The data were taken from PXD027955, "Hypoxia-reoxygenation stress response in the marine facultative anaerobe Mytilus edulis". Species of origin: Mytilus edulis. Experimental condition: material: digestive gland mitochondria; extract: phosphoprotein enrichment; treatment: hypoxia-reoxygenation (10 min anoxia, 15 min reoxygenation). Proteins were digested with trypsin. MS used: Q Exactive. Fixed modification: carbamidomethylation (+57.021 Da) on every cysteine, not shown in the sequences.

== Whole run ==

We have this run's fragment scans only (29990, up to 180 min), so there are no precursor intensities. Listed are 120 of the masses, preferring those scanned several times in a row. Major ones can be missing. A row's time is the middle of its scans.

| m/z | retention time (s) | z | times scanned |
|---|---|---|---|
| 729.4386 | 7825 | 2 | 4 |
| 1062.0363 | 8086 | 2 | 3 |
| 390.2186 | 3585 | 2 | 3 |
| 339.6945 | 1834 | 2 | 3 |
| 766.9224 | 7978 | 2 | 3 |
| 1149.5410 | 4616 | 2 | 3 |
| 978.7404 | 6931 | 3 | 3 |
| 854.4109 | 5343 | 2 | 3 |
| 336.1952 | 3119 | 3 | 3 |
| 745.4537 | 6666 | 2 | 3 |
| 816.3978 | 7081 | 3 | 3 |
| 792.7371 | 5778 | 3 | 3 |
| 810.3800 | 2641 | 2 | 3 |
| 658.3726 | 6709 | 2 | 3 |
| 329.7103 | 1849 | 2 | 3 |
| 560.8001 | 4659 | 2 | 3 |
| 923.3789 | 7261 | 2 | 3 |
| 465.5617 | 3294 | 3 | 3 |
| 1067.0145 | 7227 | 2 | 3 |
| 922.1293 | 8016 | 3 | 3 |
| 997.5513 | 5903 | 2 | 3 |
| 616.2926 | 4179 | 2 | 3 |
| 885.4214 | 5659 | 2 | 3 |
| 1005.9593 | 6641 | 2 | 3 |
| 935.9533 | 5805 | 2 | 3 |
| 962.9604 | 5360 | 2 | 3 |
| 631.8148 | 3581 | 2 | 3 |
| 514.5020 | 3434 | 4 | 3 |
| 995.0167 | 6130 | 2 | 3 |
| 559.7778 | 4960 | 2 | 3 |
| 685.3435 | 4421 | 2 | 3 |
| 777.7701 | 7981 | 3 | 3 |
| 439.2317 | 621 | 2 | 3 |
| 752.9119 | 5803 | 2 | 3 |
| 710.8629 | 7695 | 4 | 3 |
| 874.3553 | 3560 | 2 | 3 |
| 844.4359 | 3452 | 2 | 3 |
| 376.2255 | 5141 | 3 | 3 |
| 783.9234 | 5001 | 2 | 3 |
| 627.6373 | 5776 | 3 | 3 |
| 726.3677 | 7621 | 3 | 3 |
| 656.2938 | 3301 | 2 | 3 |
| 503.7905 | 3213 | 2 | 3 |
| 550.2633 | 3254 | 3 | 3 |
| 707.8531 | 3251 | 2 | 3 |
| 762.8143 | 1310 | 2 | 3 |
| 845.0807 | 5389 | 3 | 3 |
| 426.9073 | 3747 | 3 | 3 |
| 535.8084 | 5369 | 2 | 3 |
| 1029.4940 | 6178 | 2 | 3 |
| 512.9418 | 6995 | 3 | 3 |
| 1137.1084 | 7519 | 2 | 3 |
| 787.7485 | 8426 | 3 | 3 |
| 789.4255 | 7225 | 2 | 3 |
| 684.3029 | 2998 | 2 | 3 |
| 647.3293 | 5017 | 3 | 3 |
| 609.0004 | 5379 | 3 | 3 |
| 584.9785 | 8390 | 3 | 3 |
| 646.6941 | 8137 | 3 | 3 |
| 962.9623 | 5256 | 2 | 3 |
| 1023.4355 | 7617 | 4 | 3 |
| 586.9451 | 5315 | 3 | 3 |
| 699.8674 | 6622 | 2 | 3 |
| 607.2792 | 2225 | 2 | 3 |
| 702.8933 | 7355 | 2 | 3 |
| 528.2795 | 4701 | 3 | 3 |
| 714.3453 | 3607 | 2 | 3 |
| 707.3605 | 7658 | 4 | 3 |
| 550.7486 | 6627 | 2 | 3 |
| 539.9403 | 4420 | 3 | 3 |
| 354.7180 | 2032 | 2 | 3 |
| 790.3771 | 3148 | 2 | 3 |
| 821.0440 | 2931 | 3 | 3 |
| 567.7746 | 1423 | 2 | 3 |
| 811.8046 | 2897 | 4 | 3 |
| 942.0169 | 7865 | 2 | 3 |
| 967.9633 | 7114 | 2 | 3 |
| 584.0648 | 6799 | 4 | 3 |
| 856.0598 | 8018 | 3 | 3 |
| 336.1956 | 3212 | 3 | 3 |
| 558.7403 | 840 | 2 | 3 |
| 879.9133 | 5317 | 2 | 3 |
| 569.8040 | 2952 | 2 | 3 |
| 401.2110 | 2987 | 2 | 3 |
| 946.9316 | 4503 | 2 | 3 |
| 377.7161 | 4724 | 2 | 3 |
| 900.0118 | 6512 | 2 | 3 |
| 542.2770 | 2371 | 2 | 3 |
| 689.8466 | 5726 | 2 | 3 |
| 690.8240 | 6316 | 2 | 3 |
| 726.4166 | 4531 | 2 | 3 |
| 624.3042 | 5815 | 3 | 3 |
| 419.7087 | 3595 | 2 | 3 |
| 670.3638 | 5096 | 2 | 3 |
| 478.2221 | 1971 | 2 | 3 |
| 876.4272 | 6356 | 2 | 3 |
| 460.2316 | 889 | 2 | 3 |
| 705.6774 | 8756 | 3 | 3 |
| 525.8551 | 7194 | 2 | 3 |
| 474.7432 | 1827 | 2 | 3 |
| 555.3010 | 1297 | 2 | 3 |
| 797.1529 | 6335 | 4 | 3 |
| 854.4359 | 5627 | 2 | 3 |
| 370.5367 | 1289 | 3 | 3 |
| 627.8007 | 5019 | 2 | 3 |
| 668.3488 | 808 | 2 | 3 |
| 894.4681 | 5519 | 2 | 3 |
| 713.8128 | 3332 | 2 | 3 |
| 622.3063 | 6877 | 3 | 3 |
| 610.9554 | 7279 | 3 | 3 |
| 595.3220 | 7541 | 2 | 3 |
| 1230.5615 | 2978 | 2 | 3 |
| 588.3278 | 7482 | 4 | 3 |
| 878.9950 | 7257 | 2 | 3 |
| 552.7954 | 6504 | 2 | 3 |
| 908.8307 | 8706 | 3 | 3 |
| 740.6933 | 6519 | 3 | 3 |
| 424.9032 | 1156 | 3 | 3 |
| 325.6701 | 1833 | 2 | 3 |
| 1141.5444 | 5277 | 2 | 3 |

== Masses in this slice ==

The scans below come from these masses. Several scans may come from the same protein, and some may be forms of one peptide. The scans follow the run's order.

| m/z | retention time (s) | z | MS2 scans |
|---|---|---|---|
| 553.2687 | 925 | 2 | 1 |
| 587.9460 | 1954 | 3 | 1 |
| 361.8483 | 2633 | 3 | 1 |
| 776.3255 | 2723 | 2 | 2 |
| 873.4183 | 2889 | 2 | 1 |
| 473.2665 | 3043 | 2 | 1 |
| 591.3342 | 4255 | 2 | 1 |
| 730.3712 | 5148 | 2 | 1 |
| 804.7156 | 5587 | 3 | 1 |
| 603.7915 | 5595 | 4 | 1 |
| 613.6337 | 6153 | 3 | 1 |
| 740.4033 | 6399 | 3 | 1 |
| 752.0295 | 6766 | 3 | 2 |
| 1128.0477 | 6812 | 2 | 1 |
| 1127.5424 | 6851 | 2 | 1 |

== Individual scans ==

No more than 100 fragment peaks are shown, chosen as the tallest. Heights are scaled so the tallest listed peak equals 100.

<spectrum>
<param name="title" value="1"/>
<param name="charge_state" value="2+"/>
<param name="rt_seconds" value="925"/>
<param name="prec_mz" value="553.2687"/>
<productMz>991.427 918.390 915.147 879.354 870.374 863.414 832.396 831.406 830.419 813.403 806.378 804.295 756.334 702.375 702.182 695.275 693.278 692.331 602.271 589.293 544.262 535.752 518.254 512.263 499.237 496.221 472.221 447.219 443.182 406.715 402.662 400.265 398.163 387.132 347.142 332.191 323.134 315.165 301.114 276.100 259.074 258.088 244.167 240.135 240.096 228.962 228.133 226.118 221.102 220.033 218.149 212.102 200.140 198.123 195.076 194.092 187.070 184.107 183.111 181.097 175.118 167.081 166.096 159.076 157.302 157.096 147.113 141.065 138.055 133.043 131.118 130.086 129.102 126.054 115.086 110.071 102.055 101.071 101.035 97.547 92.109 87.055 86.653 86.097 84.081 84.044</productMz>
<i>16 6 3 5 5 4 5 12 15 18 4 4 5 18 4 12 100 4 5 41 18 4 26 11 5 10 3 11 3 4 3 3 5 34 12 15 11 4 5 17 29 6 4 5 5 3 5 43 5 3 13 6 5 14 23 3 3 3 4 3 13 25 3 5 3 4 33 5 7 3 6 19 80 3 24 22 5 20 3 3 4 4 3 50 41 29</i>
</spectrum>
Possible identities:
1) QM(ox)QLAADNAK (confident, 99%)
Protein: LolA-like domain-containing protein (MEDL_39701, A0A8S3T7C5)
Fragment assignments: y1 (147.113), y2 (218.149), y3 (332.191), y4 (447.219), y5 (518.254), y6 (589.293), y7 (702.375), b2 (276.100), y1-H2O (129.102), y1-NH3 (130.086), y2-H2O (200.140), y3-NH3 (315.165), y8-NH3 (813.403), y8-H2O 2+ (406.715), b2-CH4SO (212.102), b2-H2O (258.088), b2-NH3 (259.074), b3-NH3 (387.132), b4-H2O (499.237), b7-H2O (756.334), b8-H2O (870.374), a1 (101.071), p-H2O 2+ (544.262), internal ADN (301.114), immonium Q-NH3 (84.044), immonium K-NH3 (84.081), immonium L/I (86.097), immonium N (87.055)

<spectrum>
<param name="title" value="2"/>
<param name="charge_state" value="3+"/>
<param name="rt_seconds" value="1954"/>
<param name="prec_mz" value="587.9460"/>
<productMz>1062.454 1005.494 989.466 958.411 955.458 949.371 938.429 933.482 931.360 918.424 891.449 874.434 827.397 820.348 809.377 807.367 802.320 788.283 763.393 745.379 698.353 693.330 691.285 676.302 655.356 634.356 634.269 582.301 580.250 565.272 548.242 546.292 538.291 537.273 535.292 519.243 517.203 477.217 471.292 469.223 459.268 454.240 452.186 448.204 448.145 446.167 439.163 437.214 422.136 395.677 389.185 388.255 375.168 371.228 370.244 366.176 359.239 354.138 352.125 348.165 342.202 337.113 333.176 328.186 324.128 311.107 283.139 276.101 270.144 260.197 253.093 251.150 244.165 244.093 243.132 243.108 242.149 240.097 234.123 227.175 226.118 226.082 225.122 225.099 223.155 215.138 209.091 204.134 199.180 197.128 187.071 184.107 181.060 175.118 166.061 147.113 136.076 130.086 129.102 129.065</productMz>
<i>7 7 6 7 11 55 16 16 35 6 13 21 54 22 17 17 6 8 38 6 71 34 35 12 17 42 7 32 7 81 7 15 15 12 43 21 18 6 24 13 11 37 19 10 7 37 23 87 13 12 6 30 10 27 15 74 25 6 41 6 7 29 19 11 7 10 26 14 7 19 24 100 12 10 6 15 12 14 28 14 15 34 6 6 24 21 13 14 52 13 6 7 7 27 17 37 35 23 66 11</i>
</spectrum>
Possible identities:
1) LHDAQQNQEYM(ox)QLK (confident, 99%)
Protein: GOLIM4 (MEDL_21314, A0A8S3RPS2)
Fragment assignments: y1 (147.113), y2 (260.197), y3 (388.255), y4 (535.292), y5 (698.353), y6 (827.397), y7 (955.458), b2 (251.150), b3 (366.176), b4 (437.214), b5 (565.272), b5 2+ (283.139), b6 (693.330), b7 (807.367), y1-H2O (129.102), y1-NH3 (130.086), y3-H2O (370.244), y3-NH3 (371.228), y4-CH4SO (471.292), y5-CH4SO (634.356), y6-CH4SO (763.393), y7-NH3 (938.429), y7-H2O 2+ (469.223), y8-CH4SO (1005.494), b3-H2O (348.165), b5-NH3 (548.242), b6-NH3 (676.302), b7-NH3 2+ (395.677), a2 (223.155), a5 (537.273), internal DA (187.071), internal HD-CO (225.099), internal QL (242.149), internal QN (243.108), internal HD (253.093), internal M(ox)Q (276.101), internal YM(ox) (311.107), internal HDA (324.128), internal M(ox)QL (389.185), internal YM(ox)Q (439.163), internal HDAQ (452.186), immonium Y (136.076)

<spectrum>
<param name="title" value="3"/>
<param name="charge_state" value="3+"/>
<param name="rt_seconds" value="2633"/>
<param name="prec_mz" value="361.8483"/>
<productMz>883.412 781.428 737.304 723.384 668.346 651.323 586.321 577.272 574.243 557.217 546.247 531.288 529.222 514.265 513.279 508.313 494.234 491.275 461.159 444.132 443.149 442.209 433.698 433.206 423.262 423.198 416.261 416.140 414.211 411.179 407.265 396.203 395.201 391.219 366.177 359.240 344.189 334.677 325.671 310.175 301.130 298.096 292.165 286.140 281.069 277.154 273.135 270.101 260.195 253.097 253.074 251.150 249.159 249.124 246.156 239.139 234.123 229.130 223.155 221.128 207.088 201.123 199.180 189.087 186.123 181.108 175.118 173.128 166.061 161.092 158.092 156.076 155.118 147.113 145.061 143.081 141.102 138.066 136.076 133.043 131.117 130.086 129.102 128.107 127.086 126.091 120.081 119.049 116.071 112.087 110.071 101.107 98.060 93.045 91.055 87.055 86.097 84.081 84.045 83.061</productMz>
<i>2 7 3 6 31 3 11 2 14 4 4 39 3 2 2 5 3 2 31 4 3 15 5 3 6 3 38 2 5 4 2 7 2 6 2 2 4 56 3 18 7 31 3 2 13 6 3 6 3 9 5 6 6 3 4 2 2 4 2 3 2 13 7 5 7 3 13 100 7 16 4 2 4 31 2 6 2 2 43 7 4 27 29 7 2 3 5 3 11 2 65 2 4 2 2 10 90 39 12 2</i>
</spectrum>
Possible identities:
1) SLCHYLYK (confident, 99%)
Protein: TNFSF10 (MEDL_3071, A0A8S3PV99)
Fragment assignments: y1 (147.113), y2 (310.175), y3 (423.262), y4 (586.321), y5 (723.384), y6 (883.412), y6 2+ (442.209), b2 (201.123), y1-H2O (129.102), y1-NH3 (130.086), y2-H2O (292.165), y6-NH3 2+ (433.698), a2 (173.128), internal YL-CO (249.159), internal CH-CO (270.101), internal HY-CO (273.135), internal YL (277.154), internal CH (298.096), internal HY (301.130), internal LCH (411.179), internal HYL (414.211), internal CHY (461.159), internal LCHY (574.243), internal HYLY (577.272), immonium K-NH3 (84.081), immonium L/I (86.097), immonium K (101.107), immonium H (110.071), immonium C(cam) (133.043), immonium Y (136.076)

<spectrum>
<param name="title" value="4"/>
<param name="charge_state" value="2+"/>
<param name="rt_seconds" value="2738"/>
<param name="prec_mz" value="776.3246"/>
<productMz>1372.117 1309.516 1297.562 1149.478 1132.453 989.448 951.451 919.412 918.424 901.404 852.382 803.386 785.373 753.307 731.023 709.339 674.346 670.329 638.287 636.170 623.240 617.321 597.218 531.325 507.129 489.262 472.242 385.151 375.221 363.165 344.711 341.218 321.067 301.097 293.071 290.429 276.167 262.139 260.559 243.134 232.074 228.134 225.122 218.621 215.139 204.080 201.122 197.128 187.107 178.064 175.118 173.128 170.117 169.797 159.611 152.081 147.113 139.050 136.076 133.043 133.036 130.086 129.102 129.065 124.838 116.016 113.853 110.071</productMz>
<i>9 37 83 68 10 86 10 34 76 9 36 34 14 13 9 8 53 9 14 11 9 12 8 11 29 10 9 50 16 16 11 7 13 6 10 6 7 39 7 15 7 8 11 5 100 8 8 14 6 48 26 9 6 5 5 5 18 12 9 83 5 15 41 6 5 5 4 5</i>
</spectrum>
Possible identities:
1) EICCADEGQNLDK (confident, 99%)
Protein: TNFSF10 (MEDL_3071, A0A8S3PV99)
Fragment assignments: y1 (147.113), y2 (262.139), y3 (375.221), y4 (489.262), y5 (617.321), y6 (674.346), y7 (803.386), y8 (918.424), y9 (989.448), y10 (1149.478), y11 (1309.516), b2 (243.134), y1-H2O (129.102), y1-NH3 (130.086), y4-NH3 (472.242), y7-H2O (785.373), y8-NH3 (901.404), y10-NH3 (1132.453), b2-H2O (225.122), b3-H2O (385.151), a2 (215.139), internal CA-CO (204.080), internal NL (228.134), internal CA (232.074), internal CC-CO (293.071), internal CC (321.067), internal CCAD (507.129), immonium C(cam) (133.043)

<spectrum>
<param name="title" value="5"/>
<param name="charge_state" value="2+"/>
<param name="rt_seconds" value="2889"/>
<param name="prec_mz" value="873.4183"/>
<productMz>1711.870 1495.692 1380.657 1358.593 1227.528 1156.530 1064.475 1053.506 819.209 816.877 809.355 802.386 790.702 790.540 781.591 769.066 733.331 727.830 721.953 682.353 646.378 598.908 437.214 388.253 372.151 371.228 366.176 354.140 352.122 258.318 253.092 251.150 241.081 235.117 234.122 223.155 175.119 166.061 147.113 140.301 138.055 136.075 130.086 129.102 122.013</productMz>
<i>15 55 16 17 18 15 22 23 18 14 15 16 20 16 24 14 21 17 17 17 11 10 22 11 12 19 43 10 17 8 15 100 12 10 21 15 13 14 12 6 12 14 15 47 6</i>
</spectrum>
Against scan 2, this peptide measures about 15.99 Da lighter. The peaks in common include scan 2's b2, b3, b4, y1 and y3. Moved by the same mass: that scan's y5 to 682.353.
Possible identities:
1) LHDAQQNQEYMQLK (confident, 99%)
Protein: GOLIM4 (MEDL_21314, A0A8S3RPS2)
Fragment assignments: y1 (147.113), y3 (388.253), y5 (682.353), y8 (1053.506), y11 (1380.657), y12 (1495.692), y13 2+ (816.877), b2 (251.150), b3 (366.176), b4 (437.214), b9 (1064.475), b10 (1227.528), b11 (1358.593), y1-H2O (129.102), y1-NH3 (130.086), y3-NH3 (371.228), a2 (223.155), internal HD (253.092), internal NQE-H2O (354.140), internal NQE (372.151), immonium Y (136.075)

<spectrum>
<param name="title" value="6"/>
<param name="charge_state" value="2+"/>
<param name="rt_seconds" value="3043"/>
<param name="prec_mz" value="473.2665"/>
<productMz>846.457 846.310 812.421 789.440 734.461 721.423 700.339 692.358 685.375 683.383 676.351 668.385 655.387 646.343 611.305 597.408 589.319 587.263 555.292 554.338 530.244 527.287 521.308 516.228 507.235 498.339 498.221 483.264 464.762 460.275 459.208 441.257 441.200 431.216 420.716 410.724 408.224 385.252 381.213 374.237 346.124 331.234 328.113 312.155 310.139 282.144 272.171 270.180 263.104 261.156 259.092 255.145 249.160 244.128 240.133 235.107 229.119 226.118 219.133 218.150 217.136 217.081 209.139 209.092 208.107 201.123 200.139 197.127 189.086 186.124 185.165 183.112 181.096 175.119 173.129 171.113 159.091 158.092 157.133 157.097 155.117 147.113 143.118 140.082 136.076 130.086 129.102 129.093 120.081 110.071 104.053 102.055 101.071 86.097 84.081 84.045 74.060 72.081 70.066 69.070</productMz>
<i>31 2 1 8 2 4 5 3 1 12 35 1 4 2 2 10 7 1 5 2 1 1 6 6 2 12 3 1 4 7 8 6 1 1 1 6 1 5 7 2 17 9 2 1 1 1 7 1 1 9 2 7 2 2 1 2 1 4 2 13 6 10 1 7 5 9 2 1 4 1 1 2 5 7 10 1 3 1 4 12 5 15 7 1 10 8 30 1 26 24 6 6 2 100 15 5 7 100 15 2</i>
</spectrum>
Possible identities:
1) VGISEEIAK (confident, 99%)
Protein: Glutathione S-transferase kappa (MEDL_56366, A0A8S3UEG8)
Fragment assignments: y1 (147.113), y2 (218.150), y3 (331.234), y4 (460.275), y5 (589.319), y6 (676.351), y7 (789.440), y8 (846.457), b2 (157.097), b3 (270.180), y1-NH3 (130.086), y2-H2O (200.139), y2-NH3 (201.123), a2 (129.102), internal GI-CO (143.118), internal GI (171.113), internal SE-CO (189.086), internal SE (217.081), internal EE (259.092), internal SEE-H2O (328.113), internal SEE (346.124), internal ISEE (459.208), immonium V (72.081), immonium E-H2O (84.045), immonium K-NH3 (84.081), immonium L/I (86.097), immonium E (102.055)

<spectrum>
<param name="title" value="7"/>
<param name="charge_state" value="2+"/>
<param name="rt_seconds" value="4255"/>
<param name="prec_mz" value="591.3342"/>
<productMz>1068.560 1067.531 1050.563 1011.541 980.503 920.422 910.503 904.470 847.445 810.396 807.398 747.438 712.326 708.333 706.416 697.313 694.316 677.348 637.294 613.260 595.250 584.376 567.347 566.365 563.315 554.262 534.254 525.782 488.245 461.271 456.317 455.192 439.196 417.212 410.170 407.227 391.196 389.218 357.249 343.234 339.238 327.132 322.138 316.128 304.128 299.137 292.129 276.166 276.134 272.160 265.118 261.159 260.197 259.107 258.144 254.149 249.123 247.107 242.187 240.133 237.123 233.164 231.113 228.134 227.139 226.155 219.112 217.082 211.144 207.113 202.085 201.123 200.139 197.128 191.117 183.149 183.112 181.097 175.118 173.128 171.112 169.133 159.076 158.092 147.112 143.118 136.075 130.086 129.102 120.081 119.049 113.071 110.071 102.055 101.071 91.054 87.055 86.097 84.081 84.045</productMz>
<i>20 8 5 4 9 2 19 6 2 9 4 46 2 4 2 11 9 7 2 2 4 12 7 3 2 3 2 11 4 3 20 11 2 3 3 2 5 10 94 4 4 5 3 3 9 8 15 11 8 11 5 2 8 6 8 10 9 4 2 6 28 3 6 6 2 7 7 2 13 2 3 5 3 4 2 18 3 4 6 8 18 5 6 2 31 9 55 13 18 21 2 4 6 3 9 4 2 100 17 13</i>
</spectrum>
Possible identities:
1) LGTYYQVPIK (confident, 99%)
Protein: Glutathione S-transferase kappa (MEDL_56366, A0A8S3UEG8)
Fragment assignments: y1 (147.112), y2 (260.197), y3 (357.249), y4 (456.317), y5 (584.376), y6 (747.438), y7 (910.503), y8 (1011.541), b2 (171.112), b3 (272.160), y1-H2O (129.102), y1-NH3 (130.086), y2-H2O (242.187), y3-H2O (339.238), y5-NH3 (567.347), y9-H2O (1050.563), y9-H2O 2+ (525.782), b3-H2O (254.149), b4-H2O (417.212), b6-H2O (708.333), b7-H2O (807.398), a2 (143.118), internal GT (159.076), internal VP-CO (169.133), internal PI-CO (183.149), internal VP (197.128), internal QV-CO (200.139), internal PI (211.144), internal QV (228.134), internal TY-CO (237.123), internal TY-H2O (247.107), internal TY (265.118), internal YQ (292.129), internal YY-CO (299.137), internal GTY-H2O (304.128), internal GTY (322.138), internal YY (327.132), internal YQV (391.196), internal YYQ (455.192), internal YYQV (554.262), immonium Q-NH3 (84.045), immonium K-NH3 (84.081), immonium L/I (86.097), immonium Q (101.071), immonium Y (136.075)

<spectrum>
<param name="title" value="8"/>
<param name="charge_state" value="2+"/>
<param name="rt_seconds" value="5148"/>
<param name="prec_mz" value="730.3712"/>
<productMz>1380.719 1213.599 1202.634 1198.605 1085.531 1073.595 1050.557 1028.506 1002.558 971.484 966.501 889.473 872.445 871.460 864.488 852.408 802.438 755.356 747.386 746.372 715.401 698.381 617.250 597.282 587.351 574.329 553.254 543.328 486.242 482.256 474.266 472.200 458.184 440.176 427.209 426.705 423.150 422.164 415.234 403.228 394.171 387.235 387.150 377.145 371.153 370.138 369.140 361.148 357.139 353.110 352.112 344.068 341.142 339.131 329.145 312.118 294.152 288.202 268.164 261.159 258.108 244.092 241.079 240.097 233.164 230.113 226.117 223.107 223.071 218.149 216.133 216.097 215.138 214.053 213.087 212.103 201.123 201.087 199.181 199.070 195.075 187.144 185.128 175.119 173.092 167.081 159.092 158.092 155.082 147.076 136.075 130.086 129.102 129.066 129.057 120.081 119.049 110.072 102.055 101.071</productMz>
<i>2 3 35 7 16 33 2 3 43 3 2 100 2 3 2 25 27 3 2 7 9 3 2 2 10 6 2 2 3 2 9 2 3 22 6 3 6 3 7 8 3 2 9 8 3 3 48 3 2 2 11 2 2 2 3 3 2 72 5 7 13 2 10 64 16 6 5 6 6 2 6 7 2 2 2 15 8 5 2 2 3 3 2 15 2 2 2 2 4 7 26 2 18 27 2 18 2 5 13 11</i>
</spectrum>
Possible identities:
1) EQEALSSQLADLR (confident, 99%)
Protein: GOLIM4 (MEDL_21314, A0A8S3RPS2)
Fragment assignments: y1 (175.119), y2 (288.202), y3 (403.228), y4 (474.266), y5 (587.351), y6 (715.401), y7 (802.438), y8 (889.473), y9 (1002.558), y10 (1073.595), y11 (1202.634), b2 (258.108), b3 (387.150), b4 (458.184), y1-NH3 (158.092), y6-NH3 (698.381), y8-H2O (871.460), y8-NH3 (872.445), b2-H2O (240.097), b2-NH3 (241.079), b3-H2O (369.140), b4-H2O (440.176), b5-H2O (553.254), a1 (102.055), a2 (230.113), internal EA-CO (173.092), internal AL (185.128), internal EA (201.087), internal LS (201.123), internal SQ (216.097), internal QEA (329.145), immonium Q (101.071)

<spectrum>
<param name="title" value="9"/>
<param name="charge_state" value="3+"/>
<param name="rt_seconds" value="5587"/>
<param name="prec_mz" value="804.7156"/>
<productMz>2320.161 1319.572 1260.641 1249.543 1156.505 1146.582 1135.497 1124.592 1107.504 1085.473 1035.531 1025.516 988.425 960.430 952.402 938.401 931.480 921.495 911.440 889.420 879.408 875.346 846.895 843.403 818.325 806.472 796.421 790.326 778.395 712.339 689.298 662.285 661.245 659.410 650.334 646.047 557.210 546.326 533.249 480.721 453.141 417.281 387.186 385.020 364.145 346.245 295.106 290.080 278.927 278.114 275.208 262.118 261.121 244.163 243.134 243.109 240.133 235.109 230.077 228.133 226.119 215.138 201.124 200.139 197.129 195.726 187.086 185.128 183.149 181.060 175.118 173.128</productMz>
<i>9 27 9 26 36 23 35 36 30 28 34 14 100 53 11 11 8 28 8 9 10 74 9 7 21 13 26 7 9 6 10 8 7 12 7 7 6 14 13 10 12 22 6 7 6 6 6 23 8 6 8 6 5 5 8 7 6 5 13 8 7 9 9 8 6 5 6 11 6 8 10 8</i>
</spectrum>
Possible identities:
1) AWCRDEGIFNQNDFLEAAKK (confident, 99%)
Protein: Glutathione S-transferase kappa (MEDL_56366, A0A8S3UEG8)
Fragment assignments: y2 (275.208), y3 (346.245), y4 (417.281), y5 (546.326), y6 (659.410), y7 (806.472), y8 (921.495), y9 (1035.531), b6 (818.325), b7 (875.346), b8 (988.425), b9 (1135.497), b10 (1249.543), b11 2+ (689.298), y10-NH3 (1146.582), y16-NH3 2+ (911.440), a6 (790.326), a8 (960.430), a9 (1107.504), internal AK (200.139), internal LE-CO (215.138), internal ND (230.077), internal NQ (243.109), internal LE (243.134), internal FN (262.118)
Likely interfering peptide: CEYAFEFETPCR, 2+, precursor 804.83. Ions: y1 (175.118), b2 (290.080), b3 (453.141), y4 (533.249), y7 (938.401), y8 (1085.473), y9 (1156.505), y10 (1319.572)

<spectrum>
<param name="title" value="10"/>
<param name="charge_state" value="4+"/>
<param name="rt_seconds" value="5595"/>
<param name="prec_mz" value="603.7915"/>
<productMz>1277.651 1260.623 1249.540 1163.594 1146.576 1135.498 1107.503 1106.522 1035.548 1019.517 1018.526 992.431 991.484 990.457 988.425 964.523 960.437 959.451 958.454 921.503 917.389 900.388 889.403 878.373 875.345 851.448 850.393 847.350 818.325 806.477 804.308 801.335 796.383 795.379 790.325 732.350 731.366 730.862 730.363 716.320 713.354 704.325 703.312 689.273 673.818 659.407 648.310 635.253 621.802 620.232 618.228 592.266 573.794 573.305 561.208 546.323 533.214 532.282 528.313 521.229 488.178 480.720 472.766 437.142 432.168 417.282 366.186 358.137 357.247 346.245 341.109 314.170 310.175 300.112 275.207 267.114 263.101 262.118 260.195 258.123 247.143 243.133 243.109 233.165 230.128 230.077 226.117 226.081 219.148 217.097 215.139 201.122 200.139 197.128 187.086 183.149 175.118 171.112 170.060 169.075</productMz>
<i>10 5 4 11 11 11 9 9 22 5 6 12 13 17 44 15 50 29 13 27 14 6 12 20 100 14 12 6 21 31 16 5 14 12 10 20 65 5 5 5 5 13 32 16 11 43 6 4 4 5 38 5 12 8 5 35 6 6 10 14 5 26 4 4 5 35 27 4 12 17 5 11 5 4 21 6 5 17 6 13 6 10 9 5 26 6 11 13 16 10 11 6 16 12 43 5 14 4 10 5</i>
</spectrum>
The same neutral mass as scan 9, in a different charge state and at about the same time. The peaks in common include scan 9's y2, y3, y4, y5, y6, y7, y8 and y9.
Possible identities:
1) AWCRDEGIFNQNDFLEAAKK (confident, 99%)
Protein: Glutathione S-transferase kappa (MEDL_56366, A0A8S3UEG8)
Fragment assignments: y2 (275.207), y3 (346.245), y4 (417.282), y5 (546.323), y6 (659.407), y7 (806.477), y8 (921.503), y9 (1035.548), y10 (1163.594), y11 (1277.651), y14 3+ (532.282), b2 (258.123), b6 (818.325), b7 (875.345), b8 (988.425), b9 (1135.498), b10 (1249.540), y5-H2O (528.313), y9-NH3 (1018.526), y10-NH3 (1146.576), y10-H2O 2+ (573.305), y10-NH3 2+ (573.794), y11-NH3 (1260.623), a2 (230.128), a6 (790.325), a7 (847.350), a8 (960.437), a9 (1107.503), internal LEA (314.170), internal QND (358.137), internal CRD (432.168), internal CRDE (561.208)

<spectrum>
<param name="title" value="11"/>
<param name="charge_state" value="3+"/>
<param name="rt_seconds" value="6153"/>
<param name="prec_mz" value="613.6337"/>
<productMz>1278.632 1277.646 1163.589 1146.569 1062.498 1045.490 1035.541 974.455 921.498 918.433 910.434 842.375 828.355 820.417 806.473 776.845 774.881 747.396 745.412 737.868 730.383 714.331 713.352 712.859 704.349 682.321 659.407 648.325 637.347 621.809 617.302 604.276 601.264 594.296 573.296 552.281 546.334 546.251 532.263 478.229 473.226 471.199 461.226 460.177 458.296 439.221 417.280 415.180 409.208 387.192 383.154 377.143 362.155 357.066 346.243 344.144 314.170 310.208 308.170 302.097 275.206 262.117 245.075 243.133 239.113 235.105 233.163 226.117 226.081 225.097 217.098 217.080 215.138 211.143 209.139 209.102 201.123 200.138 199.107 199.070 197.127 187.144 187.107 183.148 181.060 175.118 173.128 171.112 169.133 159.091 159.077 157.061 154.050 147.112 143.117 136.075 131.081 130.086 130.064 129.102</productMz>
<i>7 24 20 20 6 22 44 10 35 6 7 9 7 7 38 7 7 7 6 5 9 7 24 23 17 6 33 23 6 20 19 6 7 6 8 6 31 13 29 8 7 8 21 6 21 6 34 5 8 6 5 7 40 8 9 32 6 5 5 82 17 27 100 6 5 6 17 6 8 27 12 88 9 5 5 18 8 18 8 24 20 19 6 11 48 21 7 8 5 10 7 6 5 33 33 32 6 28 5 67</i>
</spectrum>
Against scan 9, the neutral mass is about 573.25 Da lighter. The peaks in common include that scan's y2, y3, y4, y6, y7, y8 and y9. Moved by the same mass: that scan's b6 to 245.075 (b2 here), b7 to 302.097 (b3 here), b8 to 415.180 (b4 here).
Possible identities:
1) DEGIFNQNDFLEAAKK (confident, 99%)
Protein: Glutathione S-transferase kappa (MEDL_56366, A0A8S3UEG8)
Fragment assignments: y1 (147.112), y2 (275.206), y3 (346.243), y4 (417.280), y6 (659.407), y7 (806.473), y8 (921.498), y9 (1035.541), y10 (1163.589), y11 (1277.646), y12 2+ (712.859), b2 (245.075), b3 (302.097), b4 (415.180), y1-H2O (129.102), y1-NH3 (130.086), y10-NH3 (1146.569), y10-H2O 2+ (573.296), y12-NH3 2+ (704.349), a2 (217.080), internal GI-CO (143.117), internal GI (171.112), internal AK (200.138), internal LE-CO (215.138), internal LE (243.133), internal FN (262.117), internal LEA (314.170), internal NDF (377.143)

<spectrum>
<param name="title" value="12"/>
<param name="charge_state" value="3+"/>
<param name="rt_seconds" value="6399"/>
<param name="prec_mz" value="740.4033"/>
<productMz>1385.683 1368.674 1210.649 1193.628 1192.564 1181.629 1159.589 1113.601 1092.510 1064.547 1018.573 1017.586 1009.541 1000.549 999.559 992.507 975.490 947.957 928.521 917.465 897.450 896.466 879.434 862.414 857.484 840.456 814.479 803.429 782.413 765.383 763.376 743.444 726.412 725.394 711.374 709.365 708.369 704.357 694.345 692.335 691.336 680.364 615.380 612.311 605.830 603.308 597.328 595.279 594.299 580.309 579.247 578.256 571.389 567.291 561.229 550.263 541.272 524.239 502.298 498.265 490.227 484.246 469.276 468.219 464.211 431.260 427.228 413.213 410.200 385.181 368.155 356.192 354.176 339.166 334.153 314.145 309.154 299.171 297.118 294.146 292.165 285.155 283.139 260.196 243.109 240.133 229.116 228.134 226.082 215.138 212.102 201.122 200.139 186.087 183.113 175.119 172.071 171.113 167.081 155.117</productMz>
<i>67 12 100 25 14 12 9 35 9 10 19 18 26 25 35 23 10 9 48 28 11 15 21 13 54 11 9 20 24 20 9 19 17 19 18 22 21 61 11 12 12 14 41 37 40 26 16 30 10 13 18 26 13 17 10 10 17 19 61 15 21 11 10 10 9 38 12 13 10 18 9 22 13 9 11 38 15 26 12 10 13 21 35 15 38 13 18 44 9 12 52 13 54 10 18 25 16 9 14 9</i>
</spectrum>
Possible identities:
1) NLANQAIGNLPNAANQLAGNIK (confident, 99%)
Protein: GOLIM4 (MEDL_21314, A0A8S3RPS2)
Fragment assignments: y2 (260.196), y4 (431.260), y5 (502.298), y6 (615.380), y7 (743.444), y8 (857.484), y9 (928.521), y10 (999.559), y11 (1113.601), y12 (1210.649), y12 2+ (605.830), b2 (228.134), b3 (299.171), b4 (413.213), b5 (541.272), b6 (612.311), b7 (725.394), b8 (782.413), b9 (896.466), b10 (1009.541), y7-NH3 (726.412), y8-NH3 (840.456), y12-NH3 (1193.628), b6-H2O (594.299), b6-NH3 (595.279), b7-NH3 (708.369), b8-NH3 (765.383), b9-NH3 (879.434), b10-NH3 (992.507), a2 (200.139), internal IG (171.113), internal GN (172.071), internal AN (186.087), internal PN (212.102), internal NQ (243.109), internal PNA (283.139), internal IGN (285.155), internal ANQ (314.145), internal PNAA (354.176), internal NQL (356.192), internal ANQA (385.181), internal LANQ (427.228), internal PNAAN (468.219)

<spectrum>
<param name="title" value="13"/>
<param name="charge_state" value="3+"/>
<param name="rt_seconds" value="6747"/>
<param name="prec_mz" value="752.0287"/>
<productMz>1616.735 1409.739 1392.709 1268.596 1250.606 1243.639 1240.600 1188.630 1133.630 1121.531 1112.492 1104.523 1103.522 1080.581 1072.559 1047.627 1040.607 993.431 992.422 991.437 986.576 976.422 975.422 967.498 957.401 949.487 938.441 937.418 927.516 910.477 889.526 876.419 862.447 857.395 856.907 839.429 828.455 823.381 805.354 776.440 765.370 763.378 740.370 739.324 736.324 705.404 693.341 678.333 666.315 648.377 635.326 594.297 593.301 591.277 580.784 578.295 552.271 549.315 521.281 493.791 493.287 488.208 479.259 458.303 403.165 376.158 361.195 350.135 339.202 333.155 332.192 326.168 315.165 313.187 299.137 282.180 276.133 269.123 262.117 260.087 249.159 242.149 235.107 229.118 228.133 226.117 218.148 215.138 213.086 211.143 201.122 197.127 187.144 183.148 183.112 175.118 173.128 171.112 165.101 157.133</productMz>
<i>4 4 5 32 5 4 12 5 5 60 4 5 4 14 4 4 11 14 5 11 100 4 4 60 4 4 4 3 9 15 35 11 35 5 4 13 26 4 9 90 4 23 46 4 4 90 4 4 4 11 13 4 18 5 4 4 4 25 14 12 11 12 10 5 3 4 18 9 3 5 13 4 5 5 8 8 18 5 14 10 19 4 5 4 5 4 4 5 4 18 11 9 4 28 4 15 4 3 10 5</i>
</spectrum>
Possible identities:
1) FQGSSTQSTSYIGAVFNFNAK (confident, 99%)
Protein: TNFSF10 (MEDL_3071, A0A8S3PV99)
Fragment assignments: y2 (218.148), y3 (332.192), y4 (479.259), y5 (593.301), y6 (740.370), y7 (839.429), y8 (910.477), y9 (967.498), y10 (1080.581), y11 (1243.639), b2 (276.133), b3 (333.155), b7 (736.324), y2-NH3 (201.122), y3-NH3 (315.165), b4-NH3 (403.165), b8-H2O (805.354), b10-H2O (993.431), internal GAV (228.133), internal IGA (242.149), internal NFN (376.158)

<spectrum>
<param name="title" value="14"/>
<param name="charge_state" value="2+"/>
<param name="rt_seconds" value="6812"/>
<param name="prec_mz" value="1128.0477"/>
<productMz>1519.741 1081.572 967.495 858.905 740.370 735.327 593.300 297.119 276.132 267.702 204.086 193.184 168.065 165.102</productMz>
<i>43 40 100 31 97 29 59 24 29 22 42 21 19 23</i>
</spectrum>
Possible identities:
1) FQGSSTQSTSYIGAVFNFNAK selected as M+1 (tentative, 60%)
Protein: TNFSF10 (MEDL_3071, A0A8S3PV99), if the peptide is right
Fragment assignments: y5 (593.300), y6 (740.370), y9 (967.495), b2 (276.132)

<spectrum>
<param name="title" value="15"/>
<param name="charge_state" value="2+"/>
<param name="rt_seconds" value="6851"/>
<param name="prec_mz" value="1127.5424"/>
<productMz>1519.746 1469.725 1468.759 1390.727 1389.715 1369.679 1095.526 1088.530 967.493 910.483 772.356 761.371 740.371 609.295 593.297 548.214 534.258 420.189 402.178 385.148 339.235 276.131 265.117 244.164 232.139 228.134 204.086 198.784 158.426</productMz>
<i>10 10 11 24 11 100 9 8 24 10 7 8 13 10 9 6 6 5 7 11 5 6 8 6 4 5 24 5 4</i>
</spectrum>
The same neutral mass as scan 13, at another charge, but 2 min later. The peaks in common include scan 13's b2, y5, y6, y8 and y9.
Possible identities:
1) FQGSSTQSTSYIGAVFNFNAK (fairly confident, 90%)
Protein: TNFSF10 (MEDL_3071, A0A8S3PV99)
Fragment assignments: y5 (593.297), y6 (740.371), y8 (910.483), y9 (967.493), b2 (276.131), b4 (420.189), b4-H2O (402.178), internal GAV (228.134)

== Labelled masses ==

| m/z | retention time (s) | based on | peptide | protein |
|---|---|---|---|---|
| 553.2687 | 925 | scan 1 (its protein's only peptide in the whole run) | QM(ox)QLAADNAK | LolA-like domain-containing protein (A0A8S3T7C5) (rests on one peptide) |
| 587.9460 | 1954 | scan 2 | LHDAQQNQEYM(ox)QLK | GOLIM4 (A0A8S3RPS2) |
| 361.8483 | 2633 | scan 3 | SLCHYLYK | TNFSF10 (A0A8S3PV99) |
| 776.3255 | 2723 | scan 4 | EICCADEGQNLDK | TNFSF10 (A0A8S3PV99) |
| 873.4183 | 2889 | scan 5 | LHDAQQNQEYMQLK | GOLIM4 (A0A8S3RPS2) |
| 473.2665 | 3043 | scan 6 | VGISEEIAK | Glutathione S-transferase kappa (A0A8S3UEG8) |
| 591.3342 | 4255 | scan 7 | LGTYYQVPIK | Glutathione S-transferase kappa (A0A8S3UEG8) |
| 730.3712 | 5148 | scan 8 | EQEALSSQLADLR | GOLIM4 (A0A8S3RPS2) |
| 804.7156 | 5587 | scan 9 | AWCRDEGIFNQNDFLEAAKK | Glutathione S-transferase kappa (A0A8S3UEG8) |
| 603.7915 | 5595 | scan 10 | AWCRDEGIFNQNDFLEAAKK | Glutathione S-transferase kappa (A0A8S3UEG8) |
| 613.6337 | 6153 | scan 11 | DEGIFNQNDFLEAAKK | Glutathione S-transferase kappa (A0A8S3UEG8) |
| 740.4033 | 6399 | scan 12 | NLANQAIGNLPNAANQLAGNIK | GOLIM4 (A0A8S3RPS2) |
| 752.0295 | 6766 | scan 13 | FQGSSTQSTSYIGAVFNFNAK | TNFSF10 (A0A8S3PV99) |
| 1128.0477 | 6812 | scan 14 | FQGSSTQSTSYIGAVFNFNAK selected as M+1 (uncertain) | TNFSF10 (A0A8S3PV99), if the peptide is right |
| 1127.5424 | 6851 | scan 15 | FQGSSTQSTSYIGAVFNFNAK | TNFSF10 (A0A8S3PV99) |

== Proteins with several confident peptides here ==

- Scans 2, 5, 8 and 12: 3 peptides of GOLIM4 (MEDL_21314, A0A8S3RPS2). These scans cover residues 48-60, 118-131 and 328-349 of its 599 residues.
- Scans 3, 4, 13 and 15: 3 peptides of TNFSF10 (MEDL_3071, A0A8S3PV99). These scans cover residues 111-123, 231-238 and 258-278 of its 305 residues. Scan 14 may belong here too.
- Scans 6, 7, 9, 10 and 11: 4 peptides of Glutathione S-transferase kappa (MEDL_56366, A0A8S3UEG8). These scans cover residues 82-91 and 134-162 of its 235 residues.